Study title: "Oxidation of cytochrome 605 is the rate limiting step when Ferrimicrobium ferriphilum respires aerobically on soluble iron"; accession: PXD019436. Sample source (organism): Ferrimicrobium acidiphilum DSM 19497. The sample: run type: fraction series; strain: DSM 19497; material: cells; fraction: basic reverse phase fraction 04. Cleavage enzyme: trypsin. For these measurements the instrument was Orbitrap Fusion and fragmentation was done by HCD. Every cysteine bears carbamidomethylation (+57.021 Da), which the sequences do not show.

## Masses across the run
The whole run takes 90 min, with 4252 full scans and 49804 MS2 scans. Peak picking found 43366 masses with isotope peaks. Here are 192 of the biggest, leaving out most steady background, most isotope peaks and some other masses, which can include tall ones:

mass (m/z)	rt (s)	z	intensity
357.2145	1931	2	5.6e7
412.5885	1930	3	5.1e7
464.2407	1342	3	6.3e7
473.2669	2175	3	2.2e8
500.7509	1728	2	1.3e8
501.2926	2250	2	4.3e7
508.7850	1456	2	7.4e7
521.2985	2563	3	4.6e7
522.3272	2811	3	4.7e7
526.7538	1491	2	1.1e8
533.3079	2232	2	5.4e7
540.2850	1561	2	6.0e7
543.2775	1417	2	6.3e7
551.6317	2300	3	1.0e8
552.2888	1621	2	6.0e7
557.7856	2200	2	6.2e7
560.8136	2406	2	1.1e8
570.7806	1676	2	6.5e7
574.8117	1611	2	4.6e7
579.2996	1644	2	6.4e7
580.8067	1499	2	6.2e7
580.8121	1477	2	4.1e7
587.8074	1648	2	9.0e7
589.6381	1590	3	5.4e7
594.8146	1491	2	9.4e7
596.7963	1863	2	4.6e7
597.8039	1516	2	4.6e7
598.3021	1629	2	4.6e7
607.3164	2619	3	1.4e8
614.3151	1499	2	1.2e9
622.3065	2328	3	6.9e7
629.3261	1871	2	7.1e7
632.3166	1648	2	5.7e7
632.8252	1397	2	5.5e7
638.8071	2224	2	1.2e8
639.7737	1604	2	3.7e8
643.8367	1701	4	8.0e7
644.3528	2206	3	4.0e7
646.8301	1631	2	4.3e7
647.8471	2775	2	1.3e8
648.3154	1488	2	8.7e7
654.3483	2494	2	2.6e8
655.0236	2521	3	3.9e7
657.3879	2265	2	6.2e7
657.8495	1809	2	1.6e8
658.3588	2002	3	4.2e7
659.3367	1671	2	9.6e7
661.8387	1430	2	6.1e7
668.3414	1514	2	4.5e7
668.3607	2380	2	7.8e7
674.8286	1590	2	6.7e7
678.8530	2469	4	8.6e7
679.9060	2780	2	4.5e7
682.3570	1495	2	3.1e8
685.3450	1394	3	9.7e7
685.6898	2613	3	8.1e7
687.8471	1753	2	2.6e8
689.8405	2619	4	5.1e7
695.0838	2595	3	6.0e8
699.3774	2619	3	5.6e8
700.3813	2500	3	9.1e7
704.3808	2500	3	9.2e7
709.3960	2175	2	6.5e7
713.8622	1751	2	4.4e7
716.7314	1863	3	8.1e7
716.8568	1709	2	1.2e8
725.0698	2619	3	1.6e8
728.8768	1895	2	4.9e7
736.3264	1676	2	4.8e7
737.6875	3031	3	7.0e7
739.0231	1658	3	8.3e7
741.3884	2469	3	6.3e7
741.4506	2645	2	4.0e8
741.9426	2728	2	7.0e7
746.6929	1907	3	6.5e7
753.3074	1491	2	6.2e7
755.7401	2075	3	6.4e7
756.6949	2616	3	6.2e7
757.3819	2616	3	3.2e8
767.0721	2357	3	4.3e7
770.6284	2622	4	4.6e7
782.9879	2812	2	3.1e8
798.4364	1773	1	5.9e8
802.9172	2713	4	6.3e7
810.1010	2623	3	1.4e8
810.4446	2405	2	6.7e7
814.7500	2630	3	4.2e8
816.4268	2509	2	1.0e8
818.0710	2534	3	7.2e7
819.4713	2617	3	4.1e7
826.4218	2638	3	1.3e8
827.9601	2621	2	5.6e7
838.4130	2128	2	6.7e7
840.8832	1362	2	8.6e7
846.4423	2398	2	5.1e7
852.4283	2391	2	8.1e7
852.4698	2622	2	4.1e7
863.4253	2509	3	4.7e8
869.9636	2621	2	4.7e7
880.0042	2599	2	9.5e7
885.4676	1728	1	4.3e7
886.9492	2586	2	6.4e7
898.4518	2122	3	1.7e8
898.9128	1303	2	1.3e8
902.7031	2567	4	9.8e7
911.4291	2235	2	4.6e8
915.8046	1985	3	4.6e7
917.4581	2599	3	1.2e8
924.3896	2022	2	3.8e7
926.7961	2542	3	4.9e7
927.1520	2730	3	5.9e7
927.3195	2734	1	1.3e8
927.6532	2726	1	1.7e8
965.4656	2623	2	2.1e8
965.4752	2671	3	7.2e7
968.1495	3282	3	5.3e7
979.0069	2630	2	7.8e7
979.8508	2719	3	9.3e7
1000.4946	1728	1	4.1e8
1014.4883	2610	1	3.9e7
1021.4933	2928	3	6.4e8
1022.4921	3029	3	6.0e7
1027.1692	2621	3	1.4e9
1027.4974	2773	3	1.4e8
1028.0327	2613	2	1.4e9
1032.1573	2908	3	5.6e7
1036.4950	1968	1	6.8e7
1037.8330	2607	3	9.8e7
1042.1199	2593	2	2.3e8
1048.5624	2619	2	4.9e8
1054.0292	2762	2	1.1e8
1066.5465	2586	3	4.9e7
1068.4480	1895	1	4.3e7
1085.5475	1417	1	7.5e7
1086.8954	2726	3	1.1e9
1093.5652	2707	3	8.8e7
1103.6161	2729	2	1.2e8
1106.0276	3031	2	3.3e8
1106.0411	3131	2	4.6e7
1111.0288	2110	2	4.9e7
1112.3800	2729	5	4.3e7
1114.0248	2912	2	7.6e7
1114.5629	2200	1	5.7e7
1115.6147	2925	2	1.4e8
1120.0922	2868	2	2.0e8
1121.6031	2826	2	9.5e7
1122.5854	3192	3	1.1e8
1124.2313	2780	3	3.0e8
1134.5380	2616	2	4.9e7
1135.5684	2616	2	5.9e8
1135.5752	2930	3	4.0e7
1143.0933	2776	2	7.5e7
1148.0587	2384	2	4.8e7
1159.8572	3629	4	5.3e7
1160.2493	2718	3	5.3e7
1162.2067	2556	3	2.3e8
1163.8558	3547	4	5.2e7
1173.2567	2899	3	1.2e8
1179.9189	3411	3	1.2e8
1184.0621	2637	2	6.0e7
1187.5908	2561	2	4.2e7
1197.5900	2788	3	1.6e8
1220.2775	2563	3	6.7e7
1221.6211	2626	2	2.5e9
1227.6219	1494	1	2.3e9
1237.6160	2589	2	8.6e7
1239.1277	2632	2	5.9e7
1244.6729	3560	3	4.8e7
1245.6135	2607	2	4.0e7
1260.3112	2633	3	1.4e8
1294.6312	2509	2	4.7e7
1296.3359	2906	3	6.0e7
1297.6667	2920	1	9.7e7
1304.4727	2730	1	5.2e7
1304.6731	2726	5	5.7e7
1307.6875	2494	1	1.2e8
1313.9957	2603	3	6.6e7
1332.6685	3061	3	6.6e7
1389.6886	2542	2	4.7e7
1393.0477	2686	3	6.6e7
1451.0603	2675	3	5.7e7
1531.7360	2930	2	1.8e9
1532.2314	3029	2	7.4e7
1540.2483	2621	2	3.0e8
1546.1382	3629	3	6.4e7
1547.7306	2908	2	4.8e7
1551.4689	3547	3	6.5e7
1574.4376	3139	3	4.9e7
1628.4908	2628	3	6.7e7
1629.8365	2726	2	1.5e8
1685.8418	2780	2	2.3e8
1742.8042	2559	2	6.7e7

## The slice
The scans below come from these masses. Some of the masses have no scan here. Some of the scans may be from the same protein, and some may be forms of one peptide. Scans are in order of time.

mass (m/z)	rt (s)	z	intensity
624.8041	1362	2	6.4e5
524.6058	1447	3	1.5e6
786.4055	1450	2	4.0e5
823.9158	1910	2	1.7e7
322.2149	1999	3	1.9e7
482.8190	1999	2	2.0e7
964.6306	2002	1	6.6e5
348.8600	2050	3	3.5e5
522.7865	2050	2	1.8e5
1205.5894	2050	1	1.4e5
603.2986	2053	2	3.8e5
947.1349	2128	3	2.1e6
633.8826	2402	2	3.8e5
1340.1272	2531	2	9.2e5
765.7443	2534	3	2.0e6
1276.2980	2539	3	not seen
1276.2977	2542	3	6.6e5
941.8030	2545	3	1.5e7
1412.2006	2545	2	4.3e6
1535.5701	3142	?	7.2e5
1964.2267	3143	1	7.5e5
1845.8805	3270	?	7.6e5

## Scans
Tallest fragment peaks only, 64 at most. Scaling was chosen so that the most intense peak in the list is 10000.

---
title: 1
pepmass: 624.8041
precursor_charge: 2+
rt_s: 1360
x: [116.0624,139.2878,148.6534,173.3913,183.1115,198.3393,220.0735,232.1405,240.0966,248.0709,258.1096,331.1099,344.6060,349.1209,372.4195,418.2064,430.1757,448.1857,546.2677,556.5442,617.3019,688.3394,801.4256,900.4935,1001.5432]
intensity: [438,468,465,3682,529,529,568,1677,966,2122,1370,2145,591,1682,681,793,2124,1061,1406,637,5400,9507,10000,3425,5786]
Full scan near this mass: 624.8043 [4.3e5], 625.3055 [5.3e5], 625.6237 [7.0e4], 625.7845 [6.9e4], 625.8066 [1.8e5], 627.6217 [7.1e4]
Top candidate: SCTVLAAQADGR (prob. 99%)
Protein: Carbon monoxide dehydrogenase small chain (coxS, A0A0D8FWN7)
Fragment assignments: {"801.4256": "y8", "688.3394": "y7", "1001.5432": "y10", "617.3019": "y6", "900.4935": "y9", "331.1099": "b3-H2O", "430.1757": "b4-H2O", "248.0709": "b2", "349.1209": "b3", "232.1405": "y2", "546.2677": "y5", "448.1857": "b4", "418.2064": "y4", "220.0735": "a2"}

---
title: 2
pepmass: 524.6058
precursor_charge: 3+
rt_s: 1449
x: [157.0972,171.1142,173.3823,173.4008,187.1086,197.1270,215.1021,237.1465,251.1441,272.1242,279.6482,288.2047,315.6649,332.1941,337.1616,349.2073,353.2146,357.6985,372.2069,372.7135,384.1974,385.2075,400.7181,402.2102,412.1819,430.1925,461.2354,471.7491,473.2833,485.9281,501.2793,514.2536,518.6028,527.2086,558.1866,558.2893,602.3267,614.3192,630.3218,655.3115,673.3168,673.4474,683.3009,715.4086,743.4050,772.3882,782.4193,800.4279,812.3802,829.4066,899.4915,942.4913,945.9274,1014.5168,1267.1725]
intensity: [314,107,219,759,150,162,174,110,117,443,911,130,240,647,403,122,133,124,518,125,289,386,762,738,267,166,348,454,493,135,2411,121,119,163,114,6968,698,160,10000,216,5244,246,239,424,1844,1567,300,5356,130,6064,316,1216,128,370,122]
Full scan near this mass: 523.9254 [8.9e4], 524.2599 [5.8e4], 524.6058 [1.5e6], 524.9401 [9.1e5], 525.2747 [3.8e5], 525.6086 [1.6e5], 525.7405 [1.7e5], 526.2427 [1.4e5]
Top candidate: RASSVELGVDPEGGAK (prob. 99%)
Protein: DNA topoisomerase 1 (topA, A0A0D8FUM1)
Fragment assignments: {"630.3218": "b6", "558.2893": "y6", "829.4066": "y9", "800.4279": "b8", "673.3168": "y7", "501.2793": "b5", "743.4050": "b7", "772.3882": "y8", "942.4913": "y10", "279.6482": "y6²⁺", "400.7181": "b8²⁺", "402.2102": "b4", "602.3267": "a6", "332.1941": "y4", "372.2069": "b7²⁺", "473.2833": "a5", "471.7491": "y10²⁺", "272.1242": "internal GVD", "715.4086": "a7", "337.1616": "y7²⁺", "385.2075": "internal LGVD", "1014.5168": "b10", "461.2354": "y5", "899.4915": "b9", "157.0972": "internal GV", "782.4193": "b8-H2O", "384.1974": "b4-H2O", "412.1819": "internal PEGGA", "315.6649": "b6²⁺", "655.3115": "y7-H2O", "215.1021": "internal VD", "187.1086": "internal SV", "812.3802": "y9-NH3", "518.6028": "prec-H2O³⁺", "251.1441": "b5²⁺", "171.1142": "internal LG"}

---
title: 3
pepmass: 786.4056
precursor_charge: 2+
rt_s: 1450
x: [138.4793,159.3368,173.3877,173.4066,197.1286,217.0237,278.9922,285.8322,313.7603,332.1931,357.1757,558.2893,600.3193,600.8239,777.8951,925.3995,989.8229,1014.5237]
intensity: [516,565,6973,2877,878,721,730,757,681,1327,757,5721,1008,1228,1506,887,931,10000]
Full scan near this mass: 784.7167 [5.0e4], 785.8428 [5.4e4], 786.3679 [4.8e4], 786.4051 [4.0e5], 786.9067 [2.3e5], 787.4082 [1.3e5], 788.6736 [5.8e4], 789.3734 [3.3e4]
Same neutral mass as scan 2, in a different charge state and at about the same time. Shared peaks include that scan's b10, y4 and y6.
Top candidate: RASSVELGVDPEGGAK (prob. 60%)
Protein: DNA topoisomerase 1 (topA, A0A0D8FUM1), if the peptide is right
Fragment assignments: {"1014.5237": "b10", "558.2893": "y6", "777.8951": "prec-NH3²⁺", "332.1931": "y4"}

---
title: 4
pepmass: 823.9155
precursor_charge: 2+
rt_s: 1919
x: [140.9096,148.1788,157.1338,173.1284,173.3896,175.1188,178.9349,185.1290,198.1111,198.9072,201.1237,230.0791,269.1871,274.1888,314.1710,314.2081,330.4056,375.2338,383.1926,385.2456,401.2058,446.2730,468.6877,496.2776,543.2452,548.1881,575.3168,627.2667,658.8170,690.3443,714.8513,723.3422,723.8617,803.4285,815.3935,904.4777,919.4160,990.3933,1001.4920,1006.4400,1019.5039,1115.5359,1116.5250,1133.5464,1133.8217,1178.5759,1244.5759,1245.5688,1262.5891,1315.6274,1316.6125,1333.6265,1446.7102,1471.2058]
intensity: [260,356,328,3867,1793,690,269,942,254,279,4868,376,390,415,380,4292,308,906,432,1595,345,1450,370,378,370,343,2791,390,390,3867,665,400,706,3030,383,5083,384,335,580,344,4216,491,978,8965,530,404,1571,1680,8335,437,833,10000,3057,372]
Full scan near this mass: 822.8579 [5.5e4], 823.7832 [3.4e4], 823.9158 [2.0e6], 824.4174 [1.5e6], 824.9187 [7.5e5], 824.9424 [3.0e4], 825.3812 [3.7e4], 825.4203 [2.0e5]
Top candidate: SILAENDTLDEATVR (prob. 99%)
Protein: Carbon monoxide dehydrogenase small chain (coxS, A0A0D8FWN7)
Fragment assignments: {"1333.6265": "y12", "1133.5464": "y10", "1262.5891": "y11", "904.4777": "y8", "201.1237": "b2", "314.2081": "b3", "1019.5039": "y9", "173.1284": "a2", "690.3443": "y6", "1446.7102": "y13", "803.4285": "y7", "575.3168": "y5", "1245.5688": "y11-NH3", "385.2456": "b4", "1244.5759": "y11-H2O", "446.2730": "y4", "1116.5250": "y10-NH3", "185.1290": "internal LA", "375.2338": "y3", "723.8617": "y13²⁺", "175.1188": "y1", "714.8513": "y13-H2O²⁺", "1001.4920": "y9-H2O", "1115.5359": "y10-H2O", "1315.6274": "y12-H2O", "274.1888": "y2", "314.1710": "internal LAE", "496.2776": "b5-H2O", "230.0791": "internal ND", "401.2058": "internal EATV", "157.1338": "internal LA-CO"}

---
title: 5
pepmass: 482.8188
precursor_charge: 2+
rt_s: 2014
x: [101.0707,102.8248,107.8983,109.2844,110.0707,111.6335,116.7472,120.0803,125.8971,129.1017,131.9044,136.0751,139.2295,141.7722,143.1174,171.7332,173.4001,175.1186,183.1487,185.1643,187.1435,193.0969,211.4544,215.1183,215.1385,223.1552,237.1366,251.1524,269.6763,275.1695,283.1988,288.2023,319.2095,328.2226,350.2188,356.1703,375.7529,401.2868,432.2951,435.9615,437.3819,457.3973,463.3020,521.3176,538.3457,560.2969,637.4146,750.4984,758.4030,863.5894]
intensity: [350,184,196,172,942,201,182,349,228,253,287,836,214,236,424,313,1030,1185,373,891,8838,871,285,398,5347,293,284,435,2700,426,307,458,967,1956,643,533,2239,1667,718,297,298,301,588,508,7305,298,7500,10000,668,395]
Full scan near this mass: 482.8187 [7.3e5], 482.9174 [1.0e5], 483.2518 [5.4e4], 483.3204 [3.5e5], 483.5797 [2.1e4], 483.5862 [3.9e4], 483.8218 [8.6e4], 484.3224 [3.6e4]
Top candidate: TLLVHLLR (prob. 99%)
Protein: Carbon monoxide dehydrogenase small chain (coxS, A0A0D8FWN7)
Fragment assignments: {"750.4984": "y6", "187.1435": "a2", "637.4146": "y5", "538.3457": "y4", "215.1385": "b2", "269.6763": "y4²⁺", "375.7529": "y6²⁺", "328.2226": "b3", "401.2868": "y3", "175.1186": "y1", "319.2095": "y5²⁺", "110.0707": "Imm-H", "432.2951": "y7²⁺", "350.2188": "internal LVH", "463.3020": "internal LLVH", "521.3176": "y4-NH3", "288.2023": "y2", "251.1524": "internal HL", "863.5894": "y7", "223.1552": "internal HL-CO", "237.1366": "internal VH"}

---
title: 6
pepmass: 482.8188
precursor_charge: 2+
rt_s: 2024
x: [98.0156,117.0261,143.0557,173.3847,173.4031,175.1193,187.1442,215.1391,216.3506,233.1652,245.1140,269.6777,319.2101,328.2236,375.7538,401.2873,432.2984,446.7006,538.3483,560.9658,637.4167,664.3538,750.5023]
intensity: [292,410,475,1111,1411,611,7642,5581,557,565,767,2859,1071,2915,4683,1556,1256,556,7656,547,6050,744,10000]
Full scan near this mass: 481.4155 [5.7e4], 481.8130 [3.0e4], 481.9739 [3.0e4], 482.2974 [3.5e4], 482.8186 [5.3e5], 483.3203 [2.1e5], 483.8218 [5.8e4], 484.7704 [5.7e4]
Same precursor as scan 5 and at about the same time. The peaks in common include scan 5's y3, y4, y4²⁺, y5, y5²⁺, y6, y6²⁺ and y7²⁺.
Top candidate: TLLVHLLR (prob. 99%)
Protein: Carbon monoxide dehydrogenase small chain (coxS, A0A0D8FWN7)
Fragment assignments: {"750.5023": "y6", "538.3483": "y4", "187.1442": "a2", "637.4167": "y5", "215.1391": "b2", "375.7538": "y6²⁺", "328.2236": "b3", "269.6777": "y4²⁺", "401.2873": "y3", "432.2984": "y7²⁺", "319.2101": "y5²⁺", "175.1193": "y1"}

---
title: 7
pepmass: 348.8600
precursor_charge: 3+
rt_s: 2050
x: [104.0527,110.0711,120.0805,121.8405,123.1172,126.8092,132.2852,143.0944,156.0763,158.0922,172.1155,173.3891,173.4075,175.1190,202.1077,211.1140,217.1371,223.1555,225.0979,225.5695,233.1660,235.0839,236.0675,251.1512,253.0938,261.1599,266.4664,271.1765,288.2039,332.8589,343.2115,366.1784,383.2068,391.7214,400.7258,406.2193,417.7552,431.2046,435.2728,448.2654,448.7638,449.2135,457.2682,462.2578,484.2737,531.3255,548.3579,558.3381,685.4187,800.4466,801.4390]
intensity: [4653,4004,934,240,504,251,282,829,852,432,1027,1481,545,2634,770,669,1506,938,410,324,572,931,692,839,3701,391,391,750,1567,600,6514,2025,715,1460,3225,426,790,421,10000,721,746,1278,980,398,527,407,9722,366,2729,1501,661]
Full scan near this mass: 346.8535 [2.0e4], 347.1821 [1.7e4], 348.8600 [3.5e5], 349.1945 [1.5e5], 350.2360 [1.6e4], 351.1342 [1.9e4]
Top candidate: MLDHLFLR (prob. 99%)
Protein: Uncharacterized protein (FEAC_06230, A0A0D8FW54)
Fragment assignments: {"435.2728": "y3", "548.3579": "y4", "343.2115": "y5²⁺", "104.0527": "Imm-M", "110.0711": "Imm-H", "253.0938": "internal DH", "400.7258": "y6²⁺", "685.4187": "y5", "175.1190": "y1", "366.1784": "internal LDH", "288.2039": "y2", "217.1371": "a2", "800.4466": "y6", "391.7214": "y6-H2O²⁺", "457.2682": "y7²⁺", "223.1555": "internal HL-CO", "120.0805": "Imm-F", "251.1512": "internal HL", "271.1765": "y2-NH3", "448.7638": "y7-H2O²⁺ iso1", "448.2654": "y7-H2O²⁺", "233.1660": "internal LF-CO", "158.0922": "y1-NH3", "225.0979": "internal DH-CO", "531.3255": "y4-NH3", "261.1599": "internal LF"}

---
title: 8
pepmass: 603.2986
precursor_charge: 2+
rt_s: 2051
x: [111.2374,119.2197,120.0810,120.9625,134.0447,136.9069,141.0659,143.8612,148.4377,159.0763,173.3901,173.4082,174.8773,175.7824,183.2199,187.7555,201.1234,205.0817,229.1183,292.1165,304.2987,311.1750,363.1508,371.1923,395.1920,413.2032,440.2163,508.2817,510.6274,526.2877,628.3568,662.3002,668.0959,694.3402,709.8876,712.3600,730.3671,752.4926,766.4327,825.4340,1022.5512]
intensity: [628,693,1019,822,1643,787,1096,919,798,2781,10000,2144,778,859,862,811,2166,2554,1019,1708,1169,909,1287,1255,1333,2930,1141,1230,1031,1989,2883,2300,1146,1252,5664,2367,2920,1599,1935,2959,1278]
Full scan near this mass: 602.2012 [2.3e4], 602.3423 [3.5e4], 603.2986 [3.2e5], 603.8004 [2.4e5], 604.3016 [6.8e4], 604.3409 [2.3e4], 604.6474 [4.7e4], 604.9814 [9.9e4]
Top candidate: EVTTIEGLASAD (prob. 99%)
Protein: Carbon monoxide dehydrogenase small chain (coxS, A0A0D8FWN7)
Fragment assignments: {"825.4340": "b8-H2O", "413.2032": "b4-H2O", "730.3671": "b7", "205.0817": "y2", "662.3002": "y7", "201.1234": "a2", "526.2877": "b5-H2O", "292.1165": "y3", "134.0447": "y1", "363.1508": "y4", "371.1923": "internal EGLA", "229.1183": "b2"}

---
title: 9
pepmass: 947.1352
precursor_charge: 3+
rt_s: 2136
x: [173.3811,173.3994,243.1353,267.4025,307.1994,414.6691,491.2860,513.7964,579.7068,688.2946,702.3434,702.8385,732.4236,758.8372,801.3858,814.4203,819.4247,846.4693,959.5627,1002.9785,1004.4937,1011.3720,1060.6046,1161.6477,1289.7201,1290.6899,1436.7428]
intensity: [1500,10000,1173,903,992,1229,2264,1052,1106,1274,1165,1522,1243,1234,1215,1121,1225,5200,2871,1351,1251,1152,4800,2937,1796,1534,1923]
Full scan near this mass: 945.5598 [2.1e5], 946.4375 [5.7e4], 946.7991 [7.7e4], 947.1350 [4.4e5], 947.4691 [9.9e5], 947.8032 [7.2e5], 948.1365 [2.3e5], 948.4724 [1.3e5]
Top candidate: IEAYNNLNATNNAM(+15.99)QTTINQLSSGLK (prob. 90%)
Protein: Flagellin (hag, A0A0D8FYD3)
Fragment assignments: {"846.4693": "y8", "1060.6046": "y10", "1161.6477": "y11", "959.5627": "y9", "491.2860": "y5", "1436.7428": "y13", "1289.7201": "y12", "1002.9785": "y19-NH3²⁺", "688.2946": "b6-NH3", "732.4236": "y7", "801.3858": "b7-NH3", "243.1353": "b2"}

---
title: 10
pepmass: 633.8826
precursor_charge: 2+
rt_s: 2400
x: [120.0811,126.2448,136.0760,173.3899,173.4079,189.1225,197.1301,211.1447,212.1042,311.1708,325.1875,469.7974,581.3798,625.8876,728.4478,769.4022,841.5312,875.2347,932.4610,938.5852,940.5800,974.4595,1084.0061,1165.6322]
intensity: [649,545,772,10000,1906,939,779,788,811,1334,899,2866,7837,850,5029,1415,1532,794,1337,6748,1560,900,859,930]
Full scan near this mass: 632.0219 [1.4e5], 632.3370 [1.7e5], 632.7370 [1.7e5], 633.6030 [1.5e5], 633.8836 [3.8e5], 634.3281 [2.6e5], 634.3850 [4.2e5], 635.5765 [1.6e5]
Top candidate: LTNPLFPPIVR (prob. 90%)
Protein: Ribose operon repressor (rbsR, A0A0D8FWG8)
Fragment assignments: {"581.3798": "y5", "938.5852": "y8", "728.4478": "y6", "469.7974": "y8²⁺", "841.5312": "y7", "311.1708": "b3-H2O", "325.1875": "internal NPL", "212.1042": "internal NP", "211.1447": "internal PL", "197.1301": "b2-H2O", "120.0811": "Imm-F"}

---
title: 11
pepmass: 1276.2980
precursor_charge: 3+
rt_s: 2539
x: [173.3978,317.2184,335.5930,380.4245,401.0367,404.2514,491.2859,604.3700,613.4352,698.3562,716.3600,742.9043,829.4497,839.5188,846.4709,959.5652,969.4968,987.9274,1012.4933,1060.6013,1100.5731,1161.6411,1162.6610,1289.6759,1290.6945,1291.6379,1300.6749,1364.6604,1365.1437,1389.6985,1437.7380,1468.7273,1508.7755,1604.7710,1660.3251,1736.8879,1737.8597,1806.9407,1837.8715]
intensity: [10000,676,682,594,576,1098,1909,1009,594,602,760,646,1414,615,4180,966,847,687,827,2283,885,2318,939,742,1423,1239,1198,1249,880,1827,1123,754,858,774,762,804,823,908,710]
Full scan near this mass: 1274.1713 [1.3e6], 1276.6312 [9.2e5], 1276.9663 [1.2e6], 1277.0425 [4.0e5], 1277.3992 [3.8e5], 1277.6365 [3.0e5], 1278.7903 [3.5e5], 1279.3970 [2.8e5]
Relative to scan 9, this peptide measures about 987.49 Da heavier. The peaks in common include that scan's y5, y8, y9, y10 and y11.
Top candidate: SLSVNTNISAIEAYNNLNATNNAM(+15.99)Q(+0.98)TTINQLSSGLK (prob. 85%)
Protein: Flagellin (hag, A0A0D8FYD3)
Fragment assignments: {"846.4709": "y8", "1161.6411": "y11", "1060.6013": "y10", "491.2859": "y5", "1290.6945": "y12", "829.4497": "b8", "1300.6749": "b13", "1437.7380": "y13", "404.2514": "y4", "604.3700": "y6", "959.5652": "y9", "1508.7755": "y14", "969.4968": "b10-H2O", "1604.7710": "y15-H2O", "716.3600": "b7", "1837.8715": "y17", "317.2184": "y3", "698.3562": "b7-H2O"}

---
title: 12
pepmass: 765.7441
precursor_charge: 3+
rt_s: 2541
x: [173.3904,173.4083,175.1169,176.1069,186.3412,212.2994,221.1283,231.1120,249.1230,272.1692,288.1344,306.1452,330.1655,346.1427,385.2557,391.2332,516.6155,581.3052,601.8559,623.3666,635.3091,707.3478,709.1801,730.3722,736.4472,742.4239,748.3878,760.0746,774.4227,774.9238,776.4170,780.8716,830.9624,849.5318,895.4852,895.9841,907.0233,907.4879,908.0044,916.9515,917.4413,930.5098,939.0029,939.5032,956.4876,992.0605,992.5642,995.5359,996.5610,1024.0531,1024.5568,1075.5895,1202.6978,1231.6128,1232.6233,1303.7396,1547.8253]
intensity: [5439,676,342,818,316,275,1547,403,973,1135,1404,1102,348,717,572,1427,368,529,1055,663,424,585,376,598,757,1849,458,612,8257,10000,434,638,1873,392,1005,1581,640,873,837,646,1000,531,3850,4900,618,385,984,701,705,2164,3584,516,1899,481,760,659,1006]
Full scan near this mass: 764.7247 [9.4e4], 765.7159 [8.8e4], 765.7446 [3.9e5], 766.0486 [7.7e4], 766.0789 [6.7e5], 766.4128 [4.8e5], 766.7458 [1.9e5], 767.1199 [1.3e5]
Top candidate: FTGLSELPM(+15.99)TPQQLLTHLPR (prob. 99%)
Protein: Uncharacterized protein (FEAC_06230, A0A0D8FW54)
Fragment assignments: {"774.9238": "y13²⁺ iso1", "774.4227": "y13²⁺", "939.5032": "y16²⁺ iso1", "939.0029": "y16²⁺", "1024.5568": "y18²⁺ iso1", "1024.0531": "y18²⁺", "1202.6978": "y10", "830.9624": "y14²⁺", "742.4239": "y13-CH4SO²⁺", "895.9841": "y15²⁺ iso1", "221.1283": "a2", "288.1344": "b3-H2O", "272.1692": "y2", "306.1452": "b3", "601.8559": "y10²⁺", "1547.8253": "y13", "895.4852": "y15²⁺", "249.1230": "b2", "736.4472": "y6", "346.1427": "internal PM(+15.99)T", "995.5359": "y17²⁺", "623.3666": "y5", "1303.7396": "y11", "760.0746": "prec-NH3³⁺", "730.3722": "b7-H2O", "385.2557": "y3", "748.3878": "b7", "635.3091": "b6", "231.1120": "b2-H2O", "849.5318": "y7", "992.0605": "y18-CH4SO²⁺", "330.1655": "internal LSE", "175.1169": "y1"}

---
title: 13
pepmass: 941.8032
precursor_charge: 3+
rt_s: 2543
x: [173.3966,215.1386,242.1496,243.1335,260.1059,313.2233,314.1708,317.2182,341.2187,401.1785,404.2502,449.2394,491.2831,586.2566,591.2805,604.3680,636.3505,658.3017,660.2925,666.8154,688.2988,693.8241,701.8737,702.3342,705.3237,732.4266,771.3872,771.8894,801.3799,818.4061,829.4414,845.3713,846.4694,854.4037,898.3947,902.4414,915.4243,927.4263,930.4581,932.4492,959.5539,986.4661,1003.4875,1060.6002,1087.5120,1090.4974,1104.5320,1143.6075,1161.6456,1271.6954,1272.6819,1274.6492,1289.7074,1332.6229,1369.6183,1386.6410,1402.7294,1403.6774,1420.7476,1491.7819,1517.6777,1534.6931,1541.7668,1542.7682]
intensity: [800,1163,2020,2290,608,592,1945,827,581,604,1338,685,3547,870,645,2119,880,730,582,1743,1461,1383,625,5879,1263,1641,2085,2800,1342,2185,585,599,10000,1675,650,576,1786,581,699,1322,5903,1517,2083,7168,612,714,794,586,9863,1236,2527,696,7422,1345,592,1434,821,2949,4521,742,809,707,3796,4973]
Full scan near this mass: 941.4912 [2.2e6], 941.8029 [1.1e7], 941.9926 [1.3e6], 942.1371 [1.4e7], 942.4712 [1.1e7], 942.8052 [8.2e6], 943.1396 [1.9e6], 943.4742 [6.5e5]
Compared with scan 9, the neutral mass is about 16.00 Da lighter. Shared peaks include scan 9's b2, y5, y7, y8, y9, y10, y11 and y12. Shifted by that mass: scan 9's y13 to 1420.7476.
Top candidate: IEAYNNLNATNNAMQTTINQLSSGLK (prob. 99%)
Protein: Flagellin (hag, A0A0D8FYD3)
Fragment assignments: {"846.4694": "y8", "1161.6456": "y11", "1289.7074": "y12", "1060.6002": "y10", "959.5539": "y9", "1420.7476": "y13", "491.2831": "y5", "1272.6819": "y12-NH3", "243.1335": "b2", "818.4061": "b7", "604.3680": "y6", "1003.4875": "b9", "242.1496": "internal QL", "314.1708": "b3", "915.4243": "b8-NH3", "732.4266": "y7", "986.4661": "b9-NH3", "688.2988": "b6-NH3", "1386.6410": "b13-NH3", "1332.6229": "b12", "801.3799": "b7-NH3", "404.2502": "y4", "932.4492": "b8", "705.3237": "b6", "1271.6954": "y12-H2O", "215.1386": "a2", "636.3505": "y12-H2O²⁺", "317.2182": "y3", "1402.7294": "y13-H2O", "1517.6777": "b14-NH3", "1104.5320": "b10", "1491.7819": "y14", "1534.6931": "b14", "591.2805": "b5", "701.8737": "y13-H2O²⁺", "1087.5120": "b10-NH3", "260.1059": "internal MQ", "401.1785": "internal NATN", "829.4414": "y8-NH3", "902.4414": "y17-NH3²⁺"}

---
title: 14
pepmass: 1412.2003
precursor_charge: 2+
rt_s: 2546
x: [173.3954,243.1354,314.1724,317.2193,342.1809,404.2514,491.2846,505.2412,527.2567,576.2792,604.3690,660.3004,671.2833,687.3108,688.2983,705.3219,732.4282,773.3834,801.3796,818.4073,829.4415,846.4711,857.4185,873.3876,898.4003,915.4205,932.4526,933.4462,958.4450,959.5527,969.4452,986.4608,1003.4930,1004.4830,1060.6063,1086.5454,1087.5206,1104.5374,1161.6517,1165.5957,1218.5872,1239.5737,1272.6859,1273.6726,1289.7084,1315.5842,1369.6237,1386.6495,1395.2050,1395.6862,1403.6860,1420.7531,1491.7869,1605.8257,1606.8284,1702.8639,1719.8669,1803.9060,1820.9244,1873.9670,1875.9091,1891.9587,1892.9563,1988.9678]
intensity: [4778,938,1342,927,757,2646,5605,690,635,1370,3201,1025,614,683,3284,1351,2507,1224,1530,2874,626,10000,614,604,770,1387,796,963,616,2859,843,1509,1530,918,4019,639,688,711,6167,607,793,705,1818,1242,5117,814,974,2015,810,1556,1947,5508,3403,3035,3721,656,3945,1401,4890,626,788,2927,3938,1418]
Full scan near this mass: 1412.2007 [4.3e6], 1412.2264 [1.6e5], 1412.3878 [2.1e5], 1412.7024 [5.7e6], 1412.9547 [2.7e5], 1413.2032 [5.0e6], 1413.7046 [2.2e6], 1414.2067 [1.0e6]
The same neutral mass as scan 13, in a different charge state and at about the same time. Recurring here: scan 13's y7, y8, y9, y10, y11, y12, y13 and y14.
Top candidate: IEAYNNLNATNNAMQTTINQLSSGLK (prob. 99%)
Protein: Flagellin (hag, A0A0D8FYD3)
Fragment assignments: {"846.4711": "y8", "1161.6517": "y11", "491.2846": "y5", "1420.7531": "y13", "1289.7084": "y12", "1820.9244": "y17", "1060.6063": "y10", "1719.8669": "y16", "1892.9563": "y18 iso1", "1606.8284": "y15 iso1", "1491.7869": "y14", "688.2983": "b6-NH3", "604.3690": "y6", "1605.8257": "y15", "1891.9587": "y18", "818.4073": "b7", "959.5527": "y9", "404.2514": "y4", "732.4282": "y7", "1403.6860": "prec-NH3²⁺", "1272.6859": "y12-NH3", "801.3796": "b7-NH3", "1003.4930": "b9", "986.4608": "b9-NH3", "1988.9678": "y19-NH3", "1803.9060": "y17-NH3", "915.4205": "b8-NH3", "705.3219": "b6", "314.1724": "b3", "243.1354": "b2", "317.2193": "y3", "1315.5842": "b12-NH3", "932.4526": "b8", "1218.5872": "b11", "342.1809": "internal NNL", "1104.5374": "b10", "505.2412": "internal YNNL", "687.3108": "b6-H2O", "1702.8639": "y16-NH3", "829.4415": "y8-NH3", "1873.9670": "y18-H2O"}

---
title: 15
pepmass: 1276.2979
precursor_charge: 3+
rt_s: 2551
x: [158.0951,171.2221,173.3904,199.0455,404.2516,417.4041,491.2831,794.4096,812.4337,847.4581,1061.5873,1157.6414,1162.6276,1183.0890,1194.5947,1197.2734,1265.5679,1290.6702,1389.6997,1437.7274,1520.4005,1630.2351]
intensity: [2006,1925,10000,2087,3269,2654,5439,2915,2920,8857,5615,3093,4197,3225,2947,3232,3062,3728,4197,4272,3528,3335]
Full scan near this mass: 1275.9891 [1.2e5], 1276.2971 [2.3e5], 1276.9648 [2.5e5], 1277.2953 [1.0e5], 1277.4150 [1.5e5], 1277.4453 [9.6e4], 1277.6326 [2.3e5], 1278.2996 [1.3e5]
Top candidate: SLSVNTNISAIEAYNNLNATNNAM(+15.99)QTTIN(+0.98)QLSSGLK (prob. 30%) / SLSVNTNISAIEAYNNLNATNNAM(+15.99)QTTINQ(+0.98)LSSGLK (prob. 25%)
Protein: Flagellin (hag, A0A0D8FYD3), if the peptide is right
Fragment assignments (first sequence): {"847.4581": "y8", "1061.5873": "y10", "491.2831": "y5", "1437.7274": "y13", "1162.6276": "y11", "404.2516": "y4"}

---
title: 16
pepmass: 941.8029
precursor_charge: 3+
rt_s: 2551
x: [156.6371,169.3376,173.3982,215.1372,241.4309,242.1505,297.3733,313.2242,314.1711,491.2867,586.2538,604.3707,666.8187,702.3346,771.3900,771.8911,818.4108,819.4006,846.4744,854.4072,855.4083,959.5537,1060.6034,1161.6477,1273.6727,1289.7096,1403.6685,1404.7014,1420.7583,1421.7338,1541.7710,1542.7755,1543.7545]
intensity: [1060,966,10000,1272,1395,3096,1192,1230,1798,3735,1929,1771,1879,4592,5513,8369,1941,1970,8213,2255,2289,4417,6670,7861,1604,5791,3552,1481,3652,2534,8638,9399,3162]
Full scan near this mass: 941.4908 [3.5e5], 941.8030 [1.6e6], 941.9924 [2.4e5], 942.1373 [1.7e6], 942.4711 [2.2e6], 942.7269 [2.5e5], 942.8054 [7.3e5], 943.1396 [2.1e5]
Same neutral mass as scan 14, in a different charge state and at about the same time. The peaks in common include scan 14's y5, y6, y8, y9, y10, y11, y12 and y13.
Top candidate: IEAYNNLNATNNAMQTTINQLSSGLK (prob. 90%)
Protein: Flagellin (hag, A0A0D8FYD3)
Fragment assignments: {"846.4744": "y8", "1161.6477": "y11", "1060.6034": "y10", "1289.7096": "y12", "959.5537": "y9", "491.2867": "y5", "1420.7583": "y13", "1403.6685": "b13", "242.1505": "internal QL", "818.4108": "b7", "314.1711": "b3", "604.3707": "y6", "215.1372": "a2"}

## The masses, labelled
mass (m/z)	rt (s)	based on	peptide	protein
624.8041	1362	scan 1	SCTVLAAQADGR	coxS
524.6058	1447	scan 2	RASSVELGVDPEGGAK	topA
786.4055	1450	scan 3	RASSVELGVDPEGGAK (uncertain)	topA, if the peptide is right
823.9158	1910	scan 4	SILAENDTLDEATVR	coxS
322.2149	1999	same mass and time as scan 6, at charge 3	TLLVHLLR	coxS
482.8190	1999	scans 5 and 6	TLLVHLLR	coxS
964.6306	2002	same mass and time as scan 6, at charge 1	TLLVHLLR	coxS
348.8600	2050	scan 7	MLDHLFLR	Uncharacterized protein (A0A0D8FW54)
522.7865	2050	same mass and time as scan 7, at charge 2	MLDHLFLR	Uncharacterized protein (A0A0D8FW54)
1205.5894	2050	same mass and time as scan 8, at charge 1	EVTTIEGLASAD	coxS
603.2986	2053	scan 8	EVTTIEGLASAD	coxS
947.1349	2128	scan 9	IEAYNNLNATNNAM(+15.99)QTTINQLSSGLK	hag
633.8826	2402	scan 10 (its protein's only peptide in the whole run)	LTNPLFPPIVR	rbsR (rests on one peptide)
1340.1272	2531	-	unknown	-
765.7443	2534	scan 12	FTGLSELPM(+15.99)TPQQLLTHLPR	Uncharacterized protein (A0A0D8FW54)
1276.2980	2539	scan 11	SLSVNTNISAIEAYNNLNATNNAM(+15.99)Q(+0.98)TTINQLSSGLK	hag
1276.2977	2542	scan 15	SLSVNTNISAIEAYNNLNATNNAM(+15.99)QTTIN(+0.98)QLSSGLK (only a guess)	hag, if the peptide is right
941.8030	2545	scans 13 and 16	IEAYNNLNATNNAMQTTINQLSSGLK	hag
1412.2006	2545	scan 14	IEAYNNLNATNNAMQTTINQLSSGLK	hag
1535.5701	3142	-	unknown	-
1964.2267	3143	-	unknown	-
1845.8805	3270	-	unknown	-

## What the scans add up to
- Scans 1, 4, 5, 6 and 8: 4 peptides of Carbon monoxide dehydrogenase small chain (coxS, A0A0D8FWN7). These scans cover residues 20-27, 58-81 and 112-126 of its 157 residues.
- Scans 7 and 12: 2 peptides of Uncharacterized protein (FEAC_06230, A0A0D8FW54). These scans cover residues 1-8 and 96-115 of its 197 residues.
- Scans 9, 11, 13, 14 and 16: 2 peptides of Flagellin (hag, A0A0D8FYD3). These scans cover residues 2-37 of its 277 residues. Scan 15 may belong here too.